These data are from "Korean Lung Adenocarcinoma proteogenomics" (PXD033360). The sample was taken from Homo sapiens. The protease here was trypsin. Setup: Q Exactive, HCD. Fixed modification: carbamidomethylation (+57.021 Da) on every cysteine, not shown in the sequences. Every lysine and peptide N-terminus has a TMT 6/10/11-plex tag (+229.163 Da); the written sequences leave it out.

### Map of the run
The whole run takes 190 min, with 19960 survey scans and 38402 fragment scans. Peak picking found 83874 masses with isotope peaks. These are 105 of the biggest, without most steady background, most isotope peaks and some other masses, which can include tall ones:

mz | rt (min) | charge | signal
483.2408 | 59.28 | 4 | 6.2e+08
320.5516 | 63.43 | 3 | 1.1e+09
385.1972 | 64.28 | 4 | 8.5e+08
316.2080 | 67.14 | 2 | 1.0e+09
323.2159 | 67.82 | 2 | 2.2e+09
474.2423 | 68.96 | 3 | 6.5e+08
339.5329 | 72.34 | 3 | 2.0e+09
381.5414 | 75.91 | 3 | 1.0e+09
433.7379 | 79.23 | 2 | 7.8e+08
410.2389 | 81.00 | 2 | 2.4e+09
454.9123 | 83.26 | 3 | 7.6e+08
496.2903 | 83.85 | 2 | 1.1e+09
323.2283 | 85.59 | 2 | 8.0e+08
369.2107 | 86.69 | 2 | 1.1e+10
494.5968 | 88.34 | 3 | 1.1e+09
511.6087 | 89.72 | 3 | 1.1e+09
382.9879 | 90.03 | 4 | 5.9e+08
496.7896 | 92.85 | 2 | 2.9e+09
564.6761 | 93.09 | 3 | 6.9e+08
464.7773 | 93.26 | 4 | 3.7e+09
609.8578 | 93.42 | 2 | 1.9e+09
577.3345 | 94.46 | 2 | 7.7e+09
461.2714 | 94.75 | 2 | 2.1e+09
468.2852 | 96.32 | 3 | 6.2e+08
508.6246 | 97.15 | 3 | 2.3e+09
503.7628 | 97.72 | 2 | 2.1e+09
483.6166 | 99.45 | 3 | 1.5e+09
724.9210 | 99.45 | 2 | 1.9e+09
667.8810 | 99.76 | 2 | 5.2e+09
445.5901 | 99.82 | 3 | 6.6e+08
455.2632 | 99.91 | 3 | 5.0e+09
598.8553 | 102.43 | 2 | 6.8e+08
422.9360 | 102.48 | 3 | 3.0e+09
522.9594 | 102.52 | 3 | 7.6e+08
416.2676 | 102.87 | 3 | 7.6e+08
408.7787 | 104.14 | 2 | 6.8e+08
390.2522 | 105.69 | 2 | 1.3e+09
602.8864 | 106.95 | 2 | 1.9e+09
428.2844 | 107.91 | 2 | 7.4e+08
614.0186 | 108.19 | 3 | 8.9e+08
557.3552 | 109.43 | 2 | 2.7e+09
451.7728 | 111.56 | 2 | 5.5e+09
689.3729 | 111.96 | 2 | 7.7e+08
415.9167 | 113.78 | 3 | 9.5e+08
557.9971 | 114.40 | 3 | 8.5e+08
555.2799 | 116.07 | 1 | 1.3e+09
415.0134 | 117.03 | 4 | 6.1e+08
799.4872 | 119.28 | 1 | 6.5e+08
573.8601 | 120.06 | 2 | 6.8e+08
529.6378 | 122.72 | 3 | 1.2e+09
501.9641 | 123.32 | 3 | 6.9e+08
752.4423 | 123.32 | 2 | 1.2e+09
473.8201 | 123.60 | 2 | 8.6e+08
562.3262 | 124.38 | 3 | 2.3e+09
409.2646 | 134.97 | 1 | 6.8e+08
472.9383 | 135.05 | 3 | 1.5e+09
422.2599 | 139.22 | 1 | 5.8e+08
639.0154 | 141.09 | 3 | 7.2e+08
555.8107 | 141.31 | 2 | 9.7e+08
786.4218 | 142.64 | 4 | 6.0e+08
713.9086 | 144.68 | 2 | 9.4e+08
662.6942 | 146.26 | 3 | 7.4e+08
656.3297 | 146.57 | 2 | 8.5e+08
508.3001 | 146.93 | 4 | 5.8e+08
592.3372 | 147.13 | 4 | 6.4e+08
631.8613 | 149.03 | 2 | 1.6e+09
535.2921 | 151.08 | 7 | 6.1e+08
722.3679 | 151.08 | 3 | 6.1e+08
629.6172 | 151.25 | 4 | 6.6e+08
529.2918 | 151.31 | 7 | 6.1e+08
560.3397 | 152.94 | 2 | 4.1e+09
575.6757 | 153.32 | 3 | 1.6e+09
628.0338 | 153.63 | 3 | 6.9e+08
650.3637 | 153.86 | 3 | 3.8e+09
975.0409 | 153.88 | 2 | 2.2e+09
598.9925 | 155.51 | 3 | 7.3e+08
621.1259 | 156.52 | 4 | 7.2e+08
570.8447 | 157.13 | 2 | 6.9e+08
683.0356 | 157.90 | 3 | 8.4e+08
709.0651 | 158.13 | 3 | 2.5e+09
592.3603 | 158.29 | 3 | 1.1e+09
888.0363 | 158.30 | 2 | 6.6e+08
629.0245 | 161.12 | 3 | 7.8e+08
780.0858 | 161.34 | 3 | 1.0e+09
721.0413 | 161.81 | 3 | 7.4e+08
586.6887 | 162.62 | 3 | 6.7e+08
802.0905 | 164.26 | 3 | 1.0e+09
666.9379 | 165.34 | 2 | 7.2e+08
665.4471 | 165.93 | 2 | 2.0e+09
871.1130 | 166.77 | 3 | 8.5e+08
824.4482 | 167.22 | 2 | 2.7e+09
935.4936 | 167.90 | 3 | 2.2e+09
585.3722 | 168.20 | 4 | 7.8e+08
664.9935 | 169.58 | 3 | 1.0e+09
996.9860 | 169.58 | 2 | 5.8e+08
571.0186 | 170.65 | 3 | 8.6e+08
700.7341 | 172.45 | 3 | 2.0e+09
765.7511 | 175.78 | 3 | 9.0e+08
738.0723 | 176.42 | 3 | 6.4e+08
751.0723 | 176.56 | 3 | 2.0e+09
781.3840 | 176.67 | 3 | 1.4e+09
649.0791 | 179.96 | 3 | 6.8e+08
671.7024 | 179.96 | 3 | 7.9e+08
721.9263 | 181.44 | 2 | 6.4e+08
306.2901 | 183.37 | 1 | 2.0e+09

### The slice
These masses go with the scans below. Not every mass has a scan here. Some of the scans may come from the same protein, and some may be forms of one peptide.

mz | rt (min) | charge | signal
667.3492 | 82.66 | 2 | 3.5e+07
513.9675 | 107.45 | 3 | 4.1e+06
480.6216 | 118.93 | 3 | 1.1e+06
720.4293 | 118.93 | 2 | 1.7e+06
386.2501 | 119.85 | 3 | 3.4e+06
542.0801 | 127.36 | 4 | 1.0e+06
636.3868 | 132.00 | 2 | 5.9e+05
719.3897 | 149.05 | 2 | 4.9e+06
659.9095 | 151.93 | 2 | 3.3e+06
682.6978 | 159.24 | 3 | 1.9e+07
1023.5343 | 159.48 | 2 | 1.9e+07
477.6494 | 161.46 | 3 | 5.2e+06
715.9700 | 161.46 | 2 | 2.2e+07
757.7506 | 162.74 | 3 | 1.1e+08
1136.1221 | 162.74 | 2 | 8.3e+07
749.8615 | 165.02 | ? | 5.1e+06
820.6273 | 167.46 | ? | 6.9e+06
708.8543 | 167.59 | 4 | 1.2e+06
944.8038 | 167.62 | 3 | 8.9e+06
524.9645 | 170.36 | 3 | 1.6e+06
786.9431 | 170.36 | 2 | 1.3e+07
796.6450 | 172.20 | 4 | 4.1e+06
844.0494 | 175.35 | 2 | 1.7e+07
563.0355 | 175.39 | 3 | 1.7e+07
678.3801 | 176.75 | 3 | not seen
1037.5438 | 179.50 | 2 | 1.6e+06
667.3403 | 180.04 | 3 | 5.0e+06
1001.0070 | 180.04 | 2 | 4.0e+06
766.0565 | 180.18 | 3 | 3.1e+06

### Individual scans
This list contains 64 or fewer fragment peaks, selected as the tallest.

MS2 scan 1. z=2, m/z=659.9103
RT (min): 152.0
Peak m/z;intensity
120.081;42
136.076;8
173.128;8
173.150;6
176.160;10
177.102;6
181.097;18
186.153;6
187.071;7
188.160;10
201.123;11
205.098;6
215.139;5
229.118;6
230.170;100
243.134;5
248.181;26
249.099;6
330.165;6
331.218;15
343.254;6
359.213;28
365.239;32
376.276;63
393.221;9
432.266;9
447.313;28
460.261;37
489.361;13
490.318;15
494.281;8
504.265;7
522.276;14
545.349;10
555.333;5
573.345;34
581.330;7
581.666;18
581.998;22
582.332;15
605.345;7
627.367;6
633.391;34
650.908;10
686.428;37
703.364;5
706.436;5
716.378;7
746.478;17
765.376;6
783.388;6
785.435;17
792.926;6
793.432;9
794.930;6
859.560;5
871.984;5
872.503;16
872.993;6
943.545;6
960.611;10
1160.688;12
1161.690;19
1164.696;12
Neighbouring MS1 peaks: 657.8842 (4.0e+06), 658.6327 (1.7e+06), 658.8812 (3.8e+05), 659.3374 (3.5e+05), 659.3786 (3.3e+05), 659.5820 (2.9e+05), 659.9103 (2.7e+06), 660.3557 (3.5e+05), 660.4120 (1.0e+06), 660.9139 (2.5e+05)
Possible sequences:
- ETILWAK | 99%
Source protein: Nesprin-2 (SYNE2, Q8WXH0)
Fragment matches:
m/z 230.170: whole tag
m/z 331.218: a1
m/z 359.213: b1
m/z 376.276: y1
m/z 432.266: a2
m/z 447.313: y2
m/z 460.261: b2
m/z 545.349: a3
m/z 555.333: b3-H2O
m/z 573.345: b3
m/z 633.391: y3
m/z 650.908: p-H2O++
m/z 686.428: b4
m/z 746.478: y4
m/z 859.560: y5
m/z 872.503: b5
m/z 943.545: b6
m/z 960.611: y6

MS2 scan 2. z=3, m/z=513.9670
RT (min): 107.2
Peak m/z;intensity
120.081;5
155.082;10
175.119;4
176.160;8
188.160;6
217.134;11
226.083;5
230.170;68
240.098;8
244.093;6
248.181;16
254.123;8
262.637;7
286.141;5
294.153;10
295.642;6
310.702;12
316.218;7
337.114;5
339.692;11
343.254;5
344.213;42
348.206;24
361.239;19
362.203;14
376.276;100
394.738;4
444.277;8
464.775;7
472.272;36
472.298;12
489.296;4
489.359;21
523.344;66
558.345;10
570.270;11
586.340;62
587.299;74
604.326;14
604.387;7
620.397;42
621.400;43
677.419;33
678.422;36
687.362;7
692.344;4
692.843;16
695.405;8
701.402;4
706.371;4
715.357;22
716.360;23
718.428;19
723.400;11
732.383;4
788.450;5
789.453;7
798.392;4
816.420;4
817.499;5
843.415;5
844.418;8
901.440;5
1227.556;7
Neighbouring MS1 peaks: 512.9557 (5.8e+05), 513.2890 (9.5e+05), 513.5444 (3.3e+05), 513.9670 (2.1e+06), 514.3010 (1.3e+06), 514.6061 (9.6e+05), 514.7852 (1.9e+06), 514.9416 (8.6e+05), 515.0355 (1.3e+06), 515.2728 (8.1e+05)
Possible sequences:
- LENHVNDIK | 99%
Source protein: Nesprin-2 (SYNE2, Q8WXH0)
Fragment matches:
m/z 230.170: whole tag
m/z 343.254: b1
m/z 362.203: b4++
m/z 376.276: y1
m/z 472.298: b2
m/z 489.359: y2
m/z 558.345: a3
m/z 586.340: b3
m/z 604.387: y3
m/z 695.405: a4
m/z 701.402: y4-NH3
m/z 706.371: b4-NH3
m/z 718.428: y4
m/z 723.400: b4
m/z 817.499: y5

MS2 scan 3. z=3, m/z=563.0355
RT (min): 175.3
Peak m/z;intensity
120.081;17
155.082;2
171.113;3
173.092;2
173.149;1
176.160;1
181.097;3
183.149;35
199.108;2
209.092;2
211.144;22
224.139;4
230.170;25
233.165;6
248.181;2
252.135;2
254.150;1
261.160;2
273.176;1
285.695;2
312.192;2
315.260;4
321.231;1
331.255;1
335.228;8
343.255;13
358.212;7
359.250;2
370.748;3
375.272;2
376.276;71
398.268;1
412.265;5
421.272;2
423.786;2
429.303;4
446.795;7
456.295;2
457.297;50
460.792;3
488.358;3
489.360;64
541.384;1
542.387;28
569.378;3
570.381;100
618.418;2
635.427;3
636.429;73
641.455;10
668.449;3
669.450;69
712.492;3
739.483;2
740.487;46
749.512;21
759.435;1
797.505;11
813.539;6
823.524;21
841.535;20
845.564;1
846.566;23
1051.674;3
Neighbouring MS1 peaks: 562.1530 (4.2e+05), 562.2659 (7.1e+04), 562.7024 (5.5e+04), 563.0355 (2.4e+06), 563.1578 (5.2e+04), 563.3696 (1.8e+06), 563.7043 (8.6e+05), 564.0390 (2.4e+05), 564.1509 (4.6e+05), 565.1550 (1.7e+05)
Possible sequences:
- LNLVATPLFLK | 99%
Source protein: Complement C5 (C5, P01031)
Fragment matches:
m/z 120.081: imm. F
m/z 155.082: internal AT-H2O
m/z 171.113: internal VA
m/z 173.092: internal AT
m/z 181.097: internal TP-H2O
m/z 183.149: internal PL-CO
m/z 199.108: internal TP
m/z 211.144: internal PL
m/z 230.170: whole tag
m/z 233.165: internal LF-CO
m/z 261.160: internal LF
m/z 312.192: internal TPL
m/z 315.260: a1
m/z 343.255: b1
m/z 358.212: internal PLF
m/z 359.250: y1-NH3
m/z 376.276: y1
m/z 423.786: y5++
m/z 429.303: a2
m/z 457.297: b2
m/z 489.360: y2
m/z 542.387: a3
m/z 570.381: b3
m/z 618.418: y3-H2O
m/z 636.429: y3
m/z 641.455: a4
m/z 669.450: b4
m/z 712.492: a5
m/z 740.487: b5
m/z 749.512: y4
m/z 813.539: a6
m/z 823.524: b6-H2O
m/z 841.535: b6
m/z 846.566: y5
m/z 1051.674: b8

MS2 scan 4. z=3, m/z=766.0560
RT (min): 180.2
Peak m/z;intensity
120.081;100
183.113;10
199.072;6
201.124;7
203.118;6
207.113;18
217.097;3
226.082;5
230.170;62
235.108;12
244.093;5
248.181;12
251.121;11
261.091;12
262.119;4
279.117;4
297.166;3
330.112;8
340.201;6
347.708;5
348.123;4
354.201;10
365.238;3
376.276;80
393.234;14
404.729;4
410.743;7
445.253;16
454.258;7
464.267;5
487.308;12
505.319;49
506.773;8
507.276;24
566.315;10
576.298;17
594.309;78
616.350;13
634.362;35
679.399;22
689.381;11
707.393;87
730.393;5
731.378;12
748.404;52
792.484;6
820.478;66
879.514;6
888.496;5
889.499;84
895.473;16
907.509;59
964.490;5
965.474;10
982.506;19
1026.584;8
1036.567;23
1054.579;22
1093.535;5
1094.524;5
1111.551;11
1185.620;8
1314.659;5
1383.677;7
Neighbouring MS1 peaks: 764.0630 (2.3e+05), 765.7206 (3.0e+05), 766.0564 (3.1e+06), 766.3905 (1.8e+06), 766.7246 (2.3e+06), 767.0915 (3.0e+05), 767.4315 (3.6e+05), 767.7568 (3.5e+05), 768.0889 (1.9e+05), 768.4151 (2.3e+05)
Possible sequences:
- YNSLLSFMESFNEEK | 99%
Source protein: Nesprin-2 (SYNE2, Q8WXH0)
Fragment matches:
m/z 120.081: imm. F
m/z 183.113: internal SL-H2O
m/z 201.124: internal SL
m/z 207.113: internal SF-CO
m/z 217.097: internal SF-H2O
m/z 226.082: internal NE-H2O
m/z 230.170: whole tag
m/z 235.108: internal SF
m/z 244.093: internal NE
m/z 251.121: internal FM-CO
m/z 261.091: internal ME
m/z 262.119: internal FN
m/z 279.117: internal FM
m/z 330.112: internal MES-H2O
m/z 348.123: internal MES
m/z 365.238: a1
m/z 376.276: y1
m/z 393.234: b1
m/z 487.308: y2-H2O
m/z 505.319: y2
m/z 507.276: b2
m/z 566.315: a3
m/z 576.298: b3-H2O
m/z 594.309: b3
m/z 616.350: y3-H2O
m/z 634.362: y3
m/z 679.399: a4
m/z 689.381: b4-H2O
m/z 707.393: b4
m/z 730.393: y4-H2O
m/z 731.378: y4-NH3
m/z 748.404: y4
m/z 792.484: a5
m/z 820.478: b5
m/z 879.514: a6
m/z 889.499: b6-H2O
m/z 895.473: y5
m/z 907.509: b6
m/z 964.490: y6-H2O
m/z 965.474: y6-NH3
m/z 982.506: y6
m/z 1026.584: a7
m/z 1036.567: b7-H2O
m/z 1054.579: b7
m/z 1093.535: y7-H2O
m/z 1094.524: y7-NH3
m/z 1111.551: y7
m/z 1185.620: b8
m/z 1314.659: b9
m/z 1383.677: b10-H2O

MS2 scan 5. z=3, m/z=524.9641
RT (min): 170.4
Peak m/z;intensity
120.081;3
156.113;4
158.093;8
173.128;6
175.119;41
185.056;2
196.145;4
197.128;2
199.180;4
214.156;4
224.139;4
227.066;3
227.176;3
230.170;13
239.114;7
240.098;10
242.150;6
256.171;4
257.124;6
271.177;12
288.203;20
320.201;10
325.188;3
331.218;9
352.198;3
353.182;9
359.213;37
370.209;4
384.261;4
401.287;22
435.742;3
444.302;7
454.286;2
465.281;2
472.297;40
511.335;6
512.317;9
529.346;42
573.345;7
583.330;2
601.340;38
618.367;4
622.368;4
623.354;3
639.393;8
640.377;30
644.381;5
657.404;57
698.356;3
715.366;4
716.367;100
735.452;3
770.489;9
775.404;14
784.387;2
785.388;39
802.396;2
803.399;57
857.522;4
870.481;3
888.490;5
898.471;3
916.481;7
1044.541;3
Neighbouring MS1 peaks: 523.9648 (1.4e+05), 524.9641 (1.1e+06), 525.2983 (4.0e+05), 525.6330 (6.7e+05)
Possible sequences:
- ELEDSLQQLLR | 99%
Source protein: Nesprin-2 (SYNE2, Q8WXH0)
Fragment matches:
m/z 158.093: y1-NH3
m/z 175.119: y1
m/z 199.180: internal LL-CO
m/z 214.156: internal LQ-CO
m/z 227.176: internal LL
m/z 230.170: whole tag
m/z 242.150: internal LQ
m/z 257.124: internal QQ
m/z 271.177: y2-NH3
m/z 288.203: y2
m/z 331.218: a1
m/z 359.213: b1
m/z 370.209: internal LQQ
m/z 384.261: y3-NH3
m/z 401.287: y3
m/z 444.302: a2
m/z 454.286: b2-H2O
m/z 472.297: b2
m/z 511.335: y4-H2O
m/z 512.317: y4-NH3
m/z 529.346: y4
m/z 573.345: a3
m/z 583.330: b3-H2O
m/z 601.340: b3
m/z 640.377: y5-NH3
m/z 657.404: y5
m/z 698.356: b4-H2O
m/z 716.367: b4
m/z 770.489: y6
m/z 775.404: a5
m/z 785.388: b5-H2O
m/z 803.399: b5
m/z 857.522: y7
m/z 888.490: a6
m/z 898.471: b6-H2O
m/z 916.481: b6
m/z 1044.541: b7

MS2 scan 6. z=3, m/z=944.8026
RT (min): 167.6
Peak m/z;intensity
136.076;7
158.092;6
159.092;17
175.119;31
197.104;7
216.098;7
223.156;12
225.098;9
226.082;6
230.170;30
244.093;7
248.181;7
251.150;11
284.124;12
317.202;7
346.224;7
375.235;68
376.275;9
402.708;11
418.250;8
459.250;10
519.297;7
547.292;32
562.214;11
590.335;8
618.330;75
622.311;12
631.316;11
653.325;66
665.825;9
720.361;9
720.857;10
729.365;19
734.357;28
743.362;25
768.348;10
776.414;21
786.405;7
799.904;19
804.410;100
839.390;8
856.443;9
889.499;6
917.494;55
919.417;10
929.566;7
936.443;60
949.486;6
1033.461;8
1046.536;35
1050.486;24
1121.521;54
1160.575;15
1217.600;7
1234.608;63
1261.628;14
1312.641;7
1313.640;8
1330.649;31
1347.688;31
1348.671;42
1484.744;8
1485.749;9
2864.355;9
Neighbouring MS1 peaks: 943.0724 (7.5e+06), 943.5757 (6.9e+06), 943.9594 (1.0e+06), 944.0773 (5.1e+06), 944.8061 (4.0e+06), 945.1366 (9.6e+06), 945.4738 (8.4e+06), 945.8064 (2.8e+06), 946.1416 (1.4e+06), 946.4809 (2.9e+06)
Possible sequences:
- STEAWIENTSHLLANPADYDSLR | 99%
Source protein: Nesprin-2 (SYNE2, Q8WXH0)
Fragment matches:
m/z 136.076: imm. Y
m/z 158.092: y1-NH3
m/z 159.092: imm. W
m/z 175.119: y1
m/z 197.104: internal SH-CO
m/z 216.098: internal NT
m/z 223.156: internal HL-CO
m/z 225.098: internal SH
m/z 226.082: internal EN-H2O
m/z 230.170: whole tag
m/z 244.093: internal EN
m/z 251.150: internal HL
m/z 284.124: internal PAD
m/z 317.202: b1
m/z 375.235: y3
m/z 418.250: b2
m/z 519.297: a3
m/z 547.292: b3
m/z 562.214: internal PADYD
m/z 590.335: a4
m/z 618.330: b4
m/z 653.325: y5
m/z 734.357: b11-H2O++
m/z 743.362: b11++
m/z 768.348: y6
m/z 776.414: a5
m/z 799.904: b12++
m/z 804.410: b5
m/z 839.390: y7
m/z 856.443: b13++
m/z 889.499: a6
m/z 917.494: b6
m/z 919.417: y8-NH3
m/z 936.443: y8
m/z 1033.461: y9-NH3
m/z 1046.536: b7
m/z 1050.486: y9
m/z 1121.521: y10
m/z 1160.575: b8
m/z 1234.608: y11
m/z 1261.628: b9
m/z 1330.649: b10-H2O
m/z 1347.688: y12
m/z 1348.671: b10
m/z 1484.744: y13
m/z 1485.749: y13 13C

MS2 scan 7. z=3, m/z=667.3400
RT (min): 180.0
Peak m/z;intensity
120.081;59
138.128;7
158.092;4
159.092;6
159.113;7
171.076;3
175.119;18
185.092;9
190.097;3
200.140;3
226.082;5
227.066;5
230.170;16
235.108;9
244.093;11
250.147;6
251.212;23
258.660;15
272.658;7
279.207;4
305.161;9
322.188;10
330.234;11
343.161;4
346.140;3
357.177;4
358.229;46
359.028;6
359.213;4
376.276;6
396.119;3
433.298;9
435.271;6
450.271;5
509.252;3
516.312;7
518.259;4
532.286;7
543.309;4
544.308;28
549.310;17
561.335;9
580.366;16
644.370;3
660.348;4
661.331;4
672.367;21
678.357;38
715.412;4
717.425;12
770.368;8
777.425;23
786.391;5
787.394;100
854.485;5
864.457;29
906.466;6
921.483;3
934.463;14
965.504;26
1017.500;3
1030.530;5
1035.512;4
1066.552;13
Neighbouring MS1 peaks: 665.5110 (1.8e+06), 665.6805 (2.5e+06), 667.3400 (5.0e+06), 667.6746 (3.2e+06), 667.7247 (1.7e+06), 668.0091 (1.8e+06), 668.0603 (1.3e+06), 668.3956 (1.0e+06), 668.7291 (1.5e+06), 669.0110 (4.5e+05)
Possible sequences:
- QWQDFTTSVENLFR | 99%
Source protein: Nesprin-2 (SYNE2, Q8WXH0)
Fragment matches:
m/z 120.081: imm. F
m/z 158.092: y1-NH3
m/z 159.092: imm. W
m/z 175.119: y1
m/z 230.170: whole tag
m/z 244.093: internal QD
m/z 305.161: y2-NH3
m/z 322.188: y2
m/z 330.234: a1
m/z 343.161: internal VEN
m/z 357.177: internal ENL
m/z 358.229: b1
m/z 435.271: y3
m/z 516.312: a2
m/z 532.286: y4-NH3
m/z 544.308: b2
m/z 549.310: y4
m/z 644.370: a3
m/z 660.348: y5-H2O
m/z 661.331: p-H2O+++
m/z 672.367: b3
m/z 678.357: y5
m/z 770.368: b4-NH3
m/z 777.425: y6
m/z 787.394: b4
m/z 864.457: y7
m/z 906.466: a5
m/z 934.463: b5
m/z 965.504: y8
m/z 1017.500: b6-H2O
m/z 1035.512: b6
m/z 1066.552: y9

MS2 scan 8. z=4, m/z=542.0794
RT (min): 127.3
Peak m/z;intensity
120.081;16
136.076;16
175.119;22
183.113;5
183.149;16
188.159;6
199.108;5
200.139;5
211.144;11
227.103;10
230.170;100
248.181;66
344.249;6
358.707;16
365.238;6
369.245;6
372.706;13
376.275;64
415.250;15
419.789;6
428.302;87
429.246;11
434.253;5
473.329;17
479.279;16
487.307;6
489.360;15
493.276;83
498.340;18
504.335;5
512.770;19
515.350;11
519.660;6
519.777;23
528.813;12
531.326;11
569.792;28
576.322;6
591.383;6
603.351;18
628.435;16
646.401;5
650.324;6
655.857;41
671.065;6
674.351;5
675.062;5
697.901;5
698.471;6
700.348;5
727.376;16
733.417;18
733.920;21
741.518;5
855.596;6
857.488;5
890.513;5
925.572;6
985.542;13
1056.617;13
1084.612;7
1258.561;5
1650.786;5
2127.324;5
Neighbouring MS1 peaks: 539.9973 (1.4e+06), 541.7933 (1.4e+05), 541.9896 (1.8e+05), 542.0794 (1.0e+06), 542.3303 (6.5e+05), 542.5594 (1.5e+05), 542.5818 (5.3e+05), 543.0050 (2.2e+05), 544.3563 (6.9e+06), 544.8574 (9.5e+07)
Possible sequences:
- RPCTIQVPEPILRK | 99%
Source protein: ATP-dependent RNA helicase DHX30 (DHX30, Q7L2E3)
Fragment matches:
m/z 230.170: whole tag
m/z 372.706: b4++
m/z 376.275: y1
m/z 419.789: y5-NH3++
m/z 428.302: y5++
m/z 429.246: b5++
m/z 493.276: b6++
m/z 515.350: y2-NH3
m/z 628.435: y3-NH3
m/z 646.401: y9-NH3++
m/z 655.857: b9++
m/z 727.376: b4-NH3
m/z 741.518: y4-NH3
m/z 855.596: y5
m/z 857.488: b5
m/z 890.513: y13++
m/z 985.542: b6
m/z 1056.617: a7
m/z 1084.612: b7

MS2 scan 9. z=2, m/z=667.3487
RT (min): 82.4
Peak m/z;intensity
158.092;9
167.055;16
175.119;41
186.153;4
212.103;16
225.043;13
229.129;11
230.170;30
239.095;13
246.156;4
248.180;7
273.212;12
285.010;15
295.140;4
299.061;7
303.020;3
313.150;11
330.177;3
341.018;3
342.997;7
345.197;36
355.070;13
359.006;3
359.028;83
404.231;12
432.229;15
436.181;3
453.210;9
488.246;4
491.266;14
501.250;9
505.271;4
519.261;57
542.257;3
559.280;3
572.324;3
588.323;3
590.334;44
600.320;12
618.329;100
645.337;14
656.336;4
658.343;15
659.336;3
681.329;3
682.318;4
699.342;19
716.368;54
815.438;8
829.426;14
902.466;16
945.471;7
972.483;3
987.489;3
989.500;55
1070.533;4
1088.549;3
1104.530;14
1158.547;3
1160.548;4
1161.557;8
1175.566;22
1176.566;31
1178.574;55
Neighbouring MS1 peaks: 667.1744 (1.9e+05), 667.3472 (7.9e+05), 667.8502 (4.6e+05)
Possible sequences:
- DSSVPNTGTAR | 99%
Source protein: Complement C5 (C5, P01031)
Fragment matches:
m/z 158.092: y1-NH3
m/z 175.119: y1
m/z 212.103: internal PN
m/z 229.129: y2-NH3
m/z 230.170: whole tag
m/z 246.156: y2
m/z 295.140: internal PNT-H2O
m/z 313.150: internal PNT
m/z 330.177: y3-NH3
m/z 345.197: b1
m/z 432.229: b2
m/z 488.246: y5-NH3
m/z 491.266: a3
m/z 501.250: b3-H2O
m/z 505.271: y5
m/z 519.261: b3
m/z 542.257: internal PNTGTA
m/z 590.334: a4
m/z 600.320: b4-H2O
m/z 618.329: b4
m/z 658.343: p-H2O++
m/z 699.342: y7-NH3
m/z 716.368: y7
m/z 815.438: y8
m/z 829.426: b6
m/z 902.466: y9
m/z 987.489: b8
m/z 989.500: y10
m/z 1070.533: b9-H2O
m/z 1088.549: b9

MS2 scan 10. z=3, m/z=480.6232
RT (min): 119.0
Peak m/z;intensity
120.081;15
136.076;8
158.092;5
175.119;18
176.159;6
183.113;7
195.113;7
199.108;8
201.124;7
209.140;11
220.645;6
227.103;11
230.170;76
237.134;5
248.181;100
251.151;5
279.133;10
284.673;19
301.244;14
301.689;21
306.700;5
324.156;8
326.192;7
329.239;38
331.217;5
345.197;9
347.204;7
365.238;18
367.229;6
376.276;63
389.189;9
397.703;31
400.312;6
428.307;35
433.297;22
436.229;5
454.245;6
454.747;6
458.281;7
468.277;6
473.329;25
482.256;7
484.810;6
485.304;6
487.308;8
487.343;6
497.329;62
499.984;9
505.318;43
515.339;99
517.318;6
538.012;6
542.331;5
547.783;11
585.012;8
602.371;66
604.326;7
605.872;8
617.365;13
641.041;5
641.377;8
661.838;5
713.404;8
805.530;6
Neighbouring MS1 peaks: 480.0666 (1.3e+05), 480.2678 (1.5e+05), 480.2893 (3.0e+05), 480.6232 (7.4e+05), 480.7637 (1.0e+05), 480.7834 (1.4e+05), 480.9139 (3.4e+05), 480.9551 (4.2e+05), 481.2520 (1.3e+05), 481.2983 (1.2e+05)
Possible sequences:
- VVSPPEPEK | 99%
Source protein: Cell cycle and apoptosis regulator protein 2 (CCAR2, Q8N163)
Fragment matches:
m/z 195.113: internal PP
m/z 199.108: internal PE-CO
m/z 227.103: internal PE
m/z 230.170: whole tag
m/z 301.244: a1
m/z 301.689: y3++
m/z 324.156: internal PPE
m/z 329.239: b1
m/z 376.276: y1
m/z 400.312: a2
m/z 428.307: b2
m/z 454.747: y6-NH3++
m/z 487.308: y2-H2O
m/z 487.343: a3
m/z 497.329: b3-H2O
m/z 505.318: y2
m/z 515.339: b3
m/z 602.371: y3
m/z 713.404: y4-H2O

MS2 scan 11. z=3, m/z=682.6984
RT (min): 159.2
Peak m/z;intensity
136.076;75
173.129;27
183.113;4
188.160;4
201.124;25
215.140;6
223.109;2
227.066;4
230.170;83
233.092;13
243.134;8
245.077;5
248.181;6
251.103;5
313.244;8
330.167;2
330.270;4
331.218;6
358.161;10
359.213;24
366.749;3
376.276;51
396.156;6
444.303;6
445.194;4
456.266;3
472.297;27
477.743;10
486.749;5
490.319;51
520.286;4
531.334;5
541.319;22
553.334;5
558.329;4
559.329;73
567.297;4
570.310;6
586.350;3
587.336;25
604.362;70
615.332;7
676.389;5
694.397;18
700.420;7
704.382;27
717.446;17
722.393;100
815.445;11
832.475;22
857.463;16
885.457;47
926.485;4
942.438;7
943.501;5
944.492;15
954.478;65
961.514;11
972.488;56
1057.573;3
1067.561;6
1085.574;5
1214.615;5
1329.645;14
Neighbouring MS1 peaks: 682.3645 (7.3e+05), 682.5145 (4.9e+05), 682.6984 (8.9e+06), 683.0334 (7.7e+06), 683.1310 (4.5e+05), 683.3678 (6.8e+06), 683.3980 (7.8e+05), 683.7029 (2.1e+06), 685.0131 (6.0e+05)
Possible sequences:
- ELSYYSLEDLNNK | 99%
Source protein: Complement C5 (C5, P01031)
Fragment matches:
m/z 136.076: imm. Y
m/z 173.129: internal LS-CO
m/z 183.113: internal LS-H2O
m/z 201.124: internal LS
m/z 215.140: internal LE-CO
m/z 223.109: internal SY-CO
m/z 227.066: internal ED-H2O
m/z 230.170: whole tag
m/z 233.092: internal SY-H2O
m/z 243.134: internal LE
m/z 245.077: internal ED
m/z 251.103: internal SY
m/z 330.167: internal SLE
m/z 331.218: a1
m/z 358.161: internal LED
m/z 359.213: b1
m/z 376.276: y1
m/z 444.303: a2
m/z 445.194: internal SLED
m/z 472.297: b2
m/z 490.319: y2
m/z 531.334: a3
m/z 541.319: b3-H2O
m/z 559.329: b3
m/z 586.350: y3-H2O
m/z 587.336: y3-NH3
m/z 604.362: y3
m/z 694.397: a4
m/z 700.420: y4-NH3
m/z 704.382: b4-H2O
m/z 717.446: y4
m/z 722.393: b4
m/z 815.445: y5-NH3
m/z 832.475: y5
m/z 857.463: a5
m/z 885.457: b5
m/z 943.501: y6-H2O
m/z 944.492: y6-NH3
m/z 954.478: b6-H2O
m/z 961.514: y6
m/z 972.488: b6
m/z 1057.573: y7-NH3
m/z 1067.561: b7-H2O
m/z 1085.574: b7
m/z 1214.615: b8
m/z 1329.645: b9

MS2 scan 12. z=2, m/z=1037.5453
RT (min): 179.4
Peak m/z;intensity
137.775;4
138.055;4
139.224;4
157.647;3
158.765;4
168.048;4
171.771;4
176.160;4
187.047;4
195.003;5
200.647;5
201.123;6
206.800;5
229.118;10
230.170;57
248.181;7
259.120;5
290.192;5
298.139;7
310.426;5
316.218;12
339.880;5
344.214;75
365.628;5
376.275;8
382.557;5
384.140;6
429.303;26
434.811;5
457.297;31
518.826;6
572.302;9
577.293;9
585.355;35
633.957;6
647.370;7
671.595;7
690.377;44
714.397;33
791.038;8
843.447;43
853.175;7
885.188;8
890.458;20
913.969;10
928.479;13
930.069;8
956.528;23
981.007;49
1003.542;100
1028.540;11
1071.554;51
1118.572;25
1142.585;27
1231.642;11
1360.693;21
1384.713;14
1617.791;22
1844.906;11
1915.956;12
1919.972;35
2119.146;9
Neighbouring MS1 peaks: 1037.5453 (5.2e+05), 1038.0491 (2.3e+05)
Possible sequences:
- NLQEEIDALESRVESI | 99%
Source protein: Prefoldin subunit 4 (PFDN4, Q9NQP4)
Fragment matches:
m/z 201.123: y2-H2O
m/z 229.118: internal ID
m/z 230.170: whole tag
m/z 316.218: a1
m/z 344.214: b1
m/z 429.303: a2
m/z 457.297: b2
m/z 585.355: b3
m/z 690.377: y6
m/z 714.397: b4
m/z 843.447: b5
m/z 928.479: b14++
m/z 956.528: b6
m/z 1003.542: y9
m/z 1028.540: p-H2O++
m/z 1071.554: b7
m/z 1118.572: y10
m/z 1142.585: b8
m/z 1231.642: y11
m/z 1360.693: y12
m/z 1384.713: b10
m/z 1617.791: y14

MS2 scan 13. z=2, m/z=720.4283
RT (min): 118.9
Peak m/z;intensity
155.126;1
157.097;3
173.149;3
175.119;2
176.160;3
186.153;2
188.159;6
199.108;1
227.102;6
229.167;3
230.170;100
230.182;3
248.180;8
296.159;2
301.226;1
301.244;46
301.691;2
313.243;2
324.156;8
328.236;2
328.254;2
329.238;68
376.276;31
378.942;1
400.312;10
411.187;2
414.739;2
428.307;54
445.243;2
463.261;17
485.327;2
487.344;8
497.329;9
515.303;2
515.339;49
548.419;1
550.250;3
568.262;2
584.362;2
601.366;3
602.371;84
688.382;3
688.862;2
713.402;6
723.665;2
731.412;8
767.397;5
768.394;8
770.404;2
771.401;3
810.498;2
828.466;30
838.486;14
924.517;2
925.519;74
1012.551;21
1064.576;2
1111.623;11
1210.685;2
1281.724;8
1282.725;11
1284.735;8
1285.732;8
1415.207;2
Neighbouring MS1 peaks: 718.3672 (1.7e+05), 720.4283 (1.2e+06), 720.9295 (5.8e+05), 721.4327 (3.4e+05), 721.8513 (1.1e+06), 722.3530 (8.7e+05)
The same neutral mass as scan 10, in a different charge state and at about the same time. The peaks in common include scan 10's b1, b2, b3, y1 and y3.
Possible sequences:
- VVSPPEPEK | 99%
Source protein: Cell cycle and apoptosis regulator protein 2 (CCAR2, Q8N163)
Fragment matches:
m/z 199.108: internal PE-CO
m/z 227.102: internal PE
m/z 230.170: whole tag
m/z 301.244: a1
m/z 324.156: internal PPE
m/z 329.238: b1
m/z 376.276: y1
m/z 400.312: a2
m/z 411.187: internal SPPE
m/z 414.739: y5++
m/z 428.307: b2
m/z 463.261: y6++
m/z 487.344: a3
m/z 497.329: b3-H2O
m/z 515.339: b3
m/z 550.250: internal PPEPE
m/z 584.362: y3-H2O
m/z 602.371: y3
m/z 713.402: y4-H2O
m/z 731.412: y4
m/z 810.498: a6
m/z 828.466: y5
m/z 838.486: b6
m/z 925.519: y6
m/z 1012.551: y7
m/z 1064.576: b8
m/z 1111.623: y8

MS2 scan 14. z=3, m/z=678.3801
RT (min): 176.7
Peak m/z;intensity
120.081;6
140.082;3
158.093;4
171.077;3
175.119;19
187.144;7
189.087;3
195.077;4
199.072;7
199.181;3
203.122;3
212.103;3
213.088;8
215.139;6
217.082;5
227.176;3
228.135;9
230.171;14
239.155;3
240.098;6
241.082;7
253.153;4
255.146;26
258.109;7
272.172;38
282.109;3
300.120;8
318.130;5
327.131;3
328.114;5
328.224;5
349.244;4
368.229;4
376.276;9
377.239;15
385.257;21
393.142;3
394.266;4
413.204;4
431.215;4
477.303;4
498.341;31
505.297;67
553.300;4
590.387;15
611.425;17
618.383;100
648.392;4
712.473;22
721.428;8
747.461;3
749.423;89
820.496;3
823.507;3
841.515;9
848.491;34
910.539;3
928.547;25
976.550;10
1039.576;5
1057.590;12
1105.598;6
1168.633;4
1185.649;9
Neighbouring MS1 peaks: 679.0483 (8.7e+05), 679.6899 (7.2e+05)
Possible sequences:
- FQLMVQESETLIIPR | 99%
Source protein: Nesprin-2 (SYNE2, Q8WXH0)
Fragment matches:
m/z 120.081: imm. F
m/z 158.093: y1-NH3
m/z 175.119: y1
m/z 187.144: internal TL-CO
m/z 189.087: internal ES-CO
m/z 199.072: internal ES-H2O
m/z 199.181: internal LI-CO
m/z 215.139: internal TL
m/z 217.082: internal ES
m/z 227.176: internal LI
m/z 228.135: internal VQ
m/z 230.171: whole tag
m/z 240.098: internal QE-H2O
m/z 255.146: y2-NH3
m/z 258.109: internal QE
m/z 272.172: y2
m/z 300.120: internal SET-H2O
m/z 318.130: internal SET
m/z 328.224: internal TLI
m/z 349.244: a1
m/z 368.229: y3-NH3
m/z 377.239: b1
m/z 385.257: y3
m/z 431.215: internal SETL
m/z 477.303: a2
m/z 498.341: y4
m/z 505.297: b2
m/z 590.387: a3
m/z 611.425: y5
m/z 618.383: b3
m/z 712.473: y6
m/z 721.428: a4
m/z 749.423: b4
m/z 820.496: a5
m/z 823.507: y7-H2O
m/z 841.515: y7
m/z 848.491: b5
m/z 910.539: y8-H2O
m/z 928.547: y8
m/z 976.550: b6
m/z 1039.576: y9-H2O
m/z 1057.590: y9
m/z 1105.598: b7
m/z 1168.633: y10-NH3
m/z 1185.649: y10

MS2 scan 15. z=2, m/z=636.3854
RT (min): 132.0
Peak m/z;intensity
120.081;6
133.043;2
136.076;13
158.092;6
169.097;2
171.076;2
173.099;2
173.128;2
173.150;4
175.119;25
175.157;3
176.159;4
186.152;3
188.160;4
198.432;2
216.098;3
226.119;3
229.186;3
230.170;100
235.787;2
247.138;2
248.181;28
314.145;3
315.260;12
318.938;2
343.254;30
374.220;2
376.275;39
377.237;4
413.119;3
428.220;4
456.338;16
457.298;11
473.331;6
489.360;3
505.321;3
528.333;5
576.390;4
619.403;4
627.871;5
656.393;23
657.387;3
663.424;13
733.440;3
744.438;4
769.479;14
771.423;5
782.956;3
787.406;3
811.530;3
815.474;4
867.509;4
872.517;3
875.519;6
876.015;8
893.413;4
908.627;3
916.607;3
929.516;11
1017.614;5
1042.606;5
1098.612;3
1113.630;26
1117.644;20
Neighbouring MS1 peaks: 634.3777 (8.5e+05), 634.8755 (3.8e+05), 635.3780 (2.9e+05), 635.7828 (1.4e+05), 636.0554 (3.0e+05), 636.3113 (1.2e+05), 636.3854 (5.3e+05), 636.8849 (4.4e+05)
Possible sequences:
- LNAQILSQR | 98%
Source protein: Nesprin-2 (SYNE2, Q8WXH0)
Fragment matches:
m/z 158.092: y1-NH3
m/z 175.119: y1
m/z 230.170: whole tag
m/z 314.145: internal NAQ
m/z 315.260: a1
m/z 343.254: b1
m/z 457.298: b2
m/z 528.333: b3
m/z 627.871: p-NH3++
m/z 656.393: b4
m/z 744.438: y6
m/z 769.479: b5
m/z 815.474: y7
m/z 929.516: y8

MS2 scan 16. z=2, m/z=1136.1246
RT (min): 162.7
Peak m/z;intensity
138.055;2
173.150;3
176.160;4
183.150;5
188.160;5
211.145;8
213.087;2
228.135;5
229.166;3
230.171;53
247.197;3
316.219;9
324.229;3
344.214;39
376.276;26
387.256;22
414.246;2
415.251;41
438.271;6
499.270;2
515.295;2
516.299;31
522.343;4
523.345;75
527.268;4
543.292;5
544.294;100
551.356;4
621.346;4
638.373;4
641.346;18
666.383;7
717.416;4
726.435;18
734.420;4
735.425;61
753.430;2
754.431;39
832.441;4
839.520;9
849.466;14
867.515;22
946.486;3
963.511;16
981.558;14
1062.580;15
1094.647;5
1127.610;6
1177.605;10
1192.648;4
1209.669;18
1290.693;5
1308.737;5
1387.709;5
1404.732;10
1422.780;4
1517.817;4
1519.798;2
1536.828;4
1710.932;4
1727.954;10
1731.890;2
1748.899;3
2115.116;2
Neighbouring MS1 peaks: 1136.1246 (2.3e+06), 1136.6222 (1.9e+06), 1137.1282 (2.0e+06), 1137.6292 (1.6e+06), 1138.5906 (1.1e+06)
Possible sequences:
- NAEPLINLDVNNPDFK | 99%
Source protein: RNA transcription, translation and transport factor protein (RTRAF, Q9Y224)
Fragment matches:
m/z 183.150: internal PL-CO
m/z 211.145: internal PL
m/z 213.087: internal PD
m/z 228.135: internal IN
m/z 230.171: whole tag
m/z 316.219: a1
m/z 324.229: internal PLI
m/z 344.214: b1
m/z 376.276: y1
m/z 387.256: a2
m/z 415.251: b2
m/z 438.271: internal PLIN
m/z 516.299: a3
m/z 523.345: y2
m/z 527.268: b3-NH3
m/z 544.294: b3
m/z 551.356: internal PLINL
m/z 621.346: y3-NH3
m/z 638.373: y3
m/z 641.346: b4
m/z 666.383: internal PLINLD
m/z 717.416: y4-H2O
m/z 726.435: a5
m/z 735.425: y4
m/z 754.431: b5
m/z 832.441: y5-NH3
m/z 839.520: a6
m/z 849.466: y5
m/z 867.515: b6
m/z 946.486: y6-NH3
m/z 963.511: y6
m/z 981.558: b7
m/z 1062.580: y7
m/z 1094.647: b8
m/z 1127.610: p-NH3++
m/z 1177.605: y8
m/z 1192.648: b9-NH3
m/z 1209.669: b9
m/z 1290.693: y9
m/z 1308.737: b10
m/z 1387.709: y10-NH3
m/z 1404.732: y10
m/z 1422.780: b11
m/z 1517.817: y11
m/z 1519.798: b12-NH3
m/z 1536.828: b12
m/z 1710.932: y13-NH3
m/z 1727.954: y13
m/z 1731.890: b14-NH3
m/z 1748.899: b14

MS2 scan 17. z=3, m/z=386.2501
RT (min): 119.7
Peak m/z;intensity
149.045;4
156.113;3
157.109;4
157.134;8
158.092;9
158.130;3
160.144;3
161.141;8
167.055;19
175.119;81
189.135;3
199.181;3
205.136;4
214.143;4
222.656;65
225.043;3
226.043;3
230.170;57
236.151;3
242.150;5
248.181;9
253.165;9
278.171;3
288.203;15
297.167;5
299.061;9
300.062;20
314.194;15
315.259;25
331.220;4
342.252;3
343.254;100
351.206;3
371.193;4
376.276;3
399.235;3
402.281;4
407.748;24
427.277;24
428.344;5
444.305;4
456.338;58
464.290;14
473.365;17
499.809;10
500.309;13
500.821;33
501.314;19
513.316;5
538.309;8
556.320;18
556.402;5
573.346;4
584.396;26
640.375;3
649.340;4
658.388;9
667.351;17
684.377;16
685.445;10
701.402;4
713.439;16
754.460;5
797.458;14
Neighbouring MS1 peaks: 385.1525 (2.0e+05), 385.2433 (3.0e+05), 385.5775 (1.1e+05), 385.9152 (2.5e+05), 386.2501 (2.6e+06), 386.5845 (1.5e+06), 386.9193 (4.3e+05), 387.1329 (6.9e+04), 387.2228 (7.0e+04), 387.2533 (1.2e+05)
Possible sequences:
- LLQELRR | 60%
- IIQELRR | 35%
I/L variants: identical fragment masses.
Source protein: Cell cycle and apoptosis regulator protein 2 (CCAR2, Q8N163) (or a close relative)
Fragment matches under the best match:
m/z 157.109: y1-H2O
m/z 158.092: y1-NH3
m/z 175.119: y1
m/z 214.143: y3-NH3++
m/z 222.656: y3++
m/z 230.170: whole tag
m/z 242.150: internal LQ
m/z 278.171: y4-H2O++
m/z 314.194: y2-NH3
m/z 315.259: a1
m/z 331.220: y2
m/z 343.254: b1
m/z 351.206: y5++
m/z 371.193: internal LQE
m/z 399.235: y6-NH3++
m/z 407.748: y6++
m/z 427.277: y3-NH3
m/z 428.344: a2
m/z 444.305: y3
m/z 456.338: b2
m/z 556.320: y4-NH3
m/z 556.402: a3
m/z 573.346: y4
m/z 584.396: b3
m/z 684.377: y5-NH3
m/z 685.445: a4
m/z 701.402: y5
m/z 713.439: b4
m/z 797.458: y6-NH3

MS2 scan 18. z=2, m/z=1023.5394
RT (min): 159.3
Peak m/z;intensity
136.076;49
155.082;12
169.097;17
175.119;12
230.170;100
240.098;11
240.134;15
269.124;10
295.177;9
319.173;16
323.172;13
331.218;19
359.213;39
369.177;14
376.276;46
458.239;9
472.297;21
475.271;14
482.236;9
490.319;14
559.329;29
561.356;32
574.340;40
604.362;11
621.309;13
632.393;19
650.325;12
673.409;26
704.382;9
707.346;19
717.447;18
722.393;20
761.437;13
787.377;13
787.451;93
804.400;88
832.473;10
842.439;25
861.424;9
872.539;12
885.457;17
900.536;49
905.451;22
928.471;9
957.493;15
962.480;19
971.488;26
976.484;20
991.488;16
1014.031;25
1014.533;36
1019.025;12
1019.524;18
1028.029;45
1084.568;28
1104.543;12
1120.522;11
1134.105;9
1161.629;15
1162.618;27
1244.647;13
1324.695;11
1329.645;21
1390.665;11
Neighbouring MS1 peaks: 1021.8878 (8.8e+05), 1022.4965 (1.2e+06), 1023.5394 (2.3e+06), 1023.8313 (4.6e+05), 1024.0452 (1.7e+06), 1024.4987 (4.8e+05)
The same neutral mass as scan 11, at another charge and at about the same time. Recurring here: that scan's b4, b5, b9, y1, y2, y3, y4 and y5.
Possible sequences:
- ELSYYSLEDLNNK | 99%
Source protein: Complement C5 (C5, P01031)
Fragment matches:
m/z 136.076: imm. Y
m/z 230.170: whole tag
m/z 331.218: a1
m/z 359.213: b1
m/z 376.276: y1
m/z 472.297: b2
m/z 490.319: y2
m/z 559.329: b3
m/z 604.362: y3
m/z 704.382: b4-H2O
m/z 717.447: y4
m/z 722.393: b4
m/z 832.473: y5
m/z 885.457: b5
m/z 1014.533: p-H2O++
m/z 1161.629: y8
m/z 1324.695: y9
m/z 1329.645: b9

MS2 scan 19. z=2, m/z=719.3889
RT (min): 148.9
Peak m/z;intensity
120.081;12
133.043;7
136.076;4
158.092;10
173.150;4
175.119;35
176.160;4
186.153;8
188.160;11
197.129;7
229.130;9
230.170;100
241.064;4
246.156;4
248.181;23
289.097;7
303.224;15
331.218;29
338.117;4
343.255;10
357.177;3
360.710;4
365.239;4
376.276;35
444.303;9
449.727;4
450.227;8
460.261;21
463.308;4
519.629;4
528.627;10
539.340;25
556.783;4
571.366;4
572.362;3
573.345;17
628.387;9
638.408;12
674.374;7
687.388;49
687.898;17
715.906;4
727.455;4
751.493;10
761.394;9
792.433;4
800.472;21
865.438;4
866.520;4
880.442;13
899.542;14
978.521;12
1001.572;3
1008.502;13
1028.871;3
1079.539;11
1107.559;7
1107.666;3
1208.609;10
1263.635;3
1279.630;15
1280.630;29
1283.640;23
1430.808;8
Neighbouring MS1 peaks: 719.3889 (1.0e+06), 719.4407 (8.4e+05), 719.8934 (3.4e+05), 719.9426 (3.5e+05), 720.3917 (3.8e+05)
Possible sequences:
- TELFCQALAR | 99%
Source protein: Nesprin-2 (SYNE2, Q8WXH0)
Fragment matches:
m/z 120.081: imm. F
m/z 133.043: imm. C(cam)
m/z 158.092: y1-NH3
m/z 175.119: y1
m/z 229.130: y2-NH3
m/z 230.170: whole tag
m/z 246.156: y2
m/z 303.224: a1
m/z 331.218: b1
m/z 460.261: b2
m/z 573.345: b3
m/z 865.438: y7
m/z 880.442: b5
m/z 978.521: y8
m/z 1008.502: b6
m/z 1079.539: b7
m/z 1107.559: y9
Probably co-isolated: TLQDIVYK (2+), giving y1 376.276, b2 444.303, y2 539.340, b3 572.362, y3 638.408, b4 687.388, y4 751.493, b5 800.472, y5 866.520, b6 899.542, y7 1107.666

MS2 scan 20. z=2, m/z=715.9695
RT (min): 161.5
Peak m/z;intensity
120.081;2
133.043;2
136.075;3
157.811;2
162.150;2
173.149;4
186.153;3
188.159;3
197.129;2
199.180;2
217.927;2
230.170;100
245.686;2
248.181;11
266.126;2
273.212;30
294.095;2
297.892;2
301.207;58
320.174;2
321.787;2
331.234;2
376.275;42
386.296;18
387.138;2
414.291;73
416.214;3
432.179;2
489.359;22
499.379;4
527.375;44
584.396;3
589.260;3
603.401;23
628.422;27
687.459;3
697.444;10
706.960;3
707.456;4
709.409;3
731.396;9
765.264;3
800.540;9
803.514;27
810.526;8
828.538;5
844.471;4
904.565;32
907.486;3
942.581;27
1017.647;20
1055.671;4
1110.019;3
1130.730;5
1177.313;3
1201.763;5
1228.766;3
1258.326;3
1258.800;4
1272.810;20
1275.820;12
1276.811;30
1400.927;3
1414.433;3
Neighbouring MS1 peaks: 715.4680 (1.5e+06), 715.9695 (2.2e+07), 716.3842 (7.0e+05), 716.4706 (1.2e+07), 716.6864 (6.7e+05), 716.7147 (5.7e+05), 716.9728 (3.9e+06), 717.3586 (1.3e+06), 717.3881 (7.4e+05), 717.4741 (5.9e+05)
Possible sequences:
- ALLTSLNLK | 99%
Source protein: Complement C5 (C5, P01031)
Fragment matches:
m/z 230.170: whole tag
m/z 273.212: a1
m/z 301.207: b1
m/z 376.275: y1
m/z 386.296: a2
m/z 414.291: b2
m/z 416.214: internal TSLN
m/z 489.359: y2
m/z 499.379: a3
m/z 527.375: b3
m/z 603.401: y3
m/z 628.422: b4
m/z 697.444: b5-H2O
m/z 706.960: p-H2O++
m/z 707.456: p-NH3++
m/z 800.540: a6
m/z 803.514: y5
m/z 810.526: b6-H2O
m/z 828.538: b6
m/z 904.565: y6
m/z 942.581: b7
m/z 1017.647: y7
m/z 1055.671: b8
m/z 1130.730: y8

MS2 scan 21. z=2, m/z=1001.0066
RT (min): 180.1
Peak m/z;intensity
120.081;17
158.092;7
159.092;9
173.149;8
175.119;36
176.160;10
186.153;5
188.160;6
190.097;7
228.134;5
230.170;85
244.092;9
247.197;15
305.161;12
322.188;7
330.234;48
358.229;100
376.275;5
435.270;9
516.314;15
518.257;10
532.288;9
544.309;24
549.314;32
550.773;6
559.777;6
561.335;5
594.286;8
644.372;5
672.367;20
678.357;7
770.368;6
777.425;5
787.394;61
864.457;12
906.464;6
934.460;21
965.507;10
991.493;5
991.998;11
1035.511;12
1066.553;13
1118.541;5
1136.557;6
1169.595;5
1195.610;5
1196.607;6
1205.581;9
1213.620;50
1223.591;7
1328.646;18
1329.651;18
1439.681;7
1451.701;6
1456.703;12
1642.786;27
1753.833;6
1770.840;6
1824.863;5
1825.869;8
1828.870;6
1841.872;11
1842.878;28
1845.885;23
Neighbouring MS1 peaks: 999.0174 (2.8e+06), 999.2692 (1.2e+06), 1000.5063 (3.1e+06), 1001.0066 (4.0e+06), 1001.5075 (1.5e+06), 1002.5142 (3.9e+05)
Possible sequences:
- QWQDFTTSVENLFR with an M+1 precursor | 99%
Source protein: Nesprin-2 (SYNE2, Q8WXH0)
Fragment matches:
m/z 120.081: imm. F
m/z 158.092: y1-NH3
m/z 159.092: imm. W
m/z 175.119: y1
m/z 228.134: internal NL
m/z 230.170: whole tag
m/z 244.092: internal QD
m/z 305.161: y2-NH3
m/z 322.188: y2
m/z 330.234: a1
m/z 358.229: b1
m/z 435.270: y3
m/z 516.314: a2
m/z 532.288: y4-NH3
m/z 544.309: b2
m/z 549.314: y4
m/z 644.372: a3
m/z 672.367: b3
m/z 678.357: y5
m/z 770.368: b4-NH3
m/z 777.425: y6
m/z 787.394: b4
m/z 864.457: y7
m/z 906.464: a5
m/z 934.460: b5
m/z 965.507: y8
m/z 991.493: p-H2O++
m/z 991.998: p-NH3++
m/z 1035.511: b6
m/z 1066.553: y9
m/z 1118.541: b7-H2O
m/z 1136.557: b7
m/z 1195.610: y10-H2O
m/z 1196.607: y10-H2O 13C
m/z 1205.581: b8-H2O
m/z 1213.620: y10
m/z 1223.591: b8
m/z 1328.646: y11
m/z 1329.651: y11 13C
m/z 1439.681: y12-NH3
m/z 1451.701: b10
m/z 1456.703: y12
m/z 1642.786: y13

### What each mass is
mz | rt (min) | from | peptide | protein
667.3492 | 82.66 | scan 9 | DSSVPNTGTAR | C5
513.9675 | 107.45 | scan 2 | LENHVNDIK | SYNE2
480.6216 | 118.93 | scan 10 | VVSPPEPEK | CCAR2
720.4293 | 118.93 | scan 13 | VVSPPEPEK | CCAR2
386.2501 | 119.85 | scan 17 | LLQELRR (I or L uncertain) | CCAR2 (or a close relative)
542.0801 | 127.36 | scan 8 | RPCTIQVPEPILRK | DHX30
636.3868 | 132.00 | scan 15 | LNAQILSQR | SYNE2
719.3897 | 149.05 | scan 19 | TELFCQALAR | SYNE2
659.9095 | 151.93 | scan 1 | ETILWAK | SYNE2
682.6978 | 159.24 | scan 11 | ELSYYSLEDLNNK | C5
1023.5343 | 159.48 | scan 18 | ELSYYSLEDLNNK | C5
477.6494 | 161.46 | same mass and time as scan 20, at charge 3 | ALLTSLNLK | C5
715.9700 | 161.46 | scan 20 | ALLTSLNLK | C5
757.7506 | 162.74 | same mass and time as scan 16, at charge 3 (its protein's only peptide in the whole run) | NAEPLINLDVNNPDFK | RTRAF (rests on one peptide)
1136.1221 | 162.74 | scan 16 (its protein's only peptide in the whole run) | NAEPLINLDVNNPDFK | RTRAF (rests on one peptide)
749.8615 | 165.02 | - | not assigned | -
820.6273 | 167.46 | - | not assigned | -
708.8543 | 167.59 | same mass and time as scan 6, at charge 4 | STEAWIENTSHLLANPADYDSLR | SYNE2
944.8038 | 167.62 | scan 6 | STEAWIENTSHLLANPADYDSLR | SYNE2
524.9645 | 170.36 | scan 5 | ELEDSLQQLLR | SYNE2
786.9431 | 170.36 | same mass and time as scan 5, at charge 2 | ELEDSLQQLLR | SYNE2
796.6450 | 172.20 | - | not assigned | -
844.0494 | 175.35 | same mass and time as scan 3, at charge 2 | LNLVATPLFLK | C5
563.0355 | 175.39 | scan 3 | LNLVATPLFLK | C5
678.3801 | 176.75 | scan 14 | FQLMVQESETLIIPR | SYNE2
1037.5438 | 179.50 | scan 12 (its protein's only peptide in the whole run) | NLQEEIDALESRVESI | PFDN4 (rests on one peptide)
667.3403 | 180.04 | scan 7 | QWQDFTTSVENLFR | SYNE2
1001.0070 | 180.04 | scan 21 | QWQDFTTSVENLFR with an M+1 precursor | SYNE2
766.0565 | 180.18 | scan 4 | YNSLLSFMESFNEEK | SYNE2

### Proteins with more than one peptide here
- Scans 1, 2, 4, 5, 6, 7, 14, 15, 19 and 21: 9 peptides of Nesprin-2 (SYNE2, Q8WXH0). These scans cover residues 329-343, 1180-1188, 1937-1947, 1976-1985, 2738-2744, 2846-2860, 3082-3090, 3796-3818 and 5701-5714 of its 6885 residues.
- Scans 3, 9, 11, 18 and 20: 4 peptides of Complement C5 (C5, P01031). These scans cover residues 309-321, 354-364, 1236-1246 and 1254-1262 of its 1676 residues.
- Scans 10, 13 and 17: 2 peptides of Cell cycle and apoptosis regulator protein 2 (CCAR2, Q8N163). These scans cover residues 567-575 and 888-894 of its 923 residues. 1 of the peptides could also come from a close relative.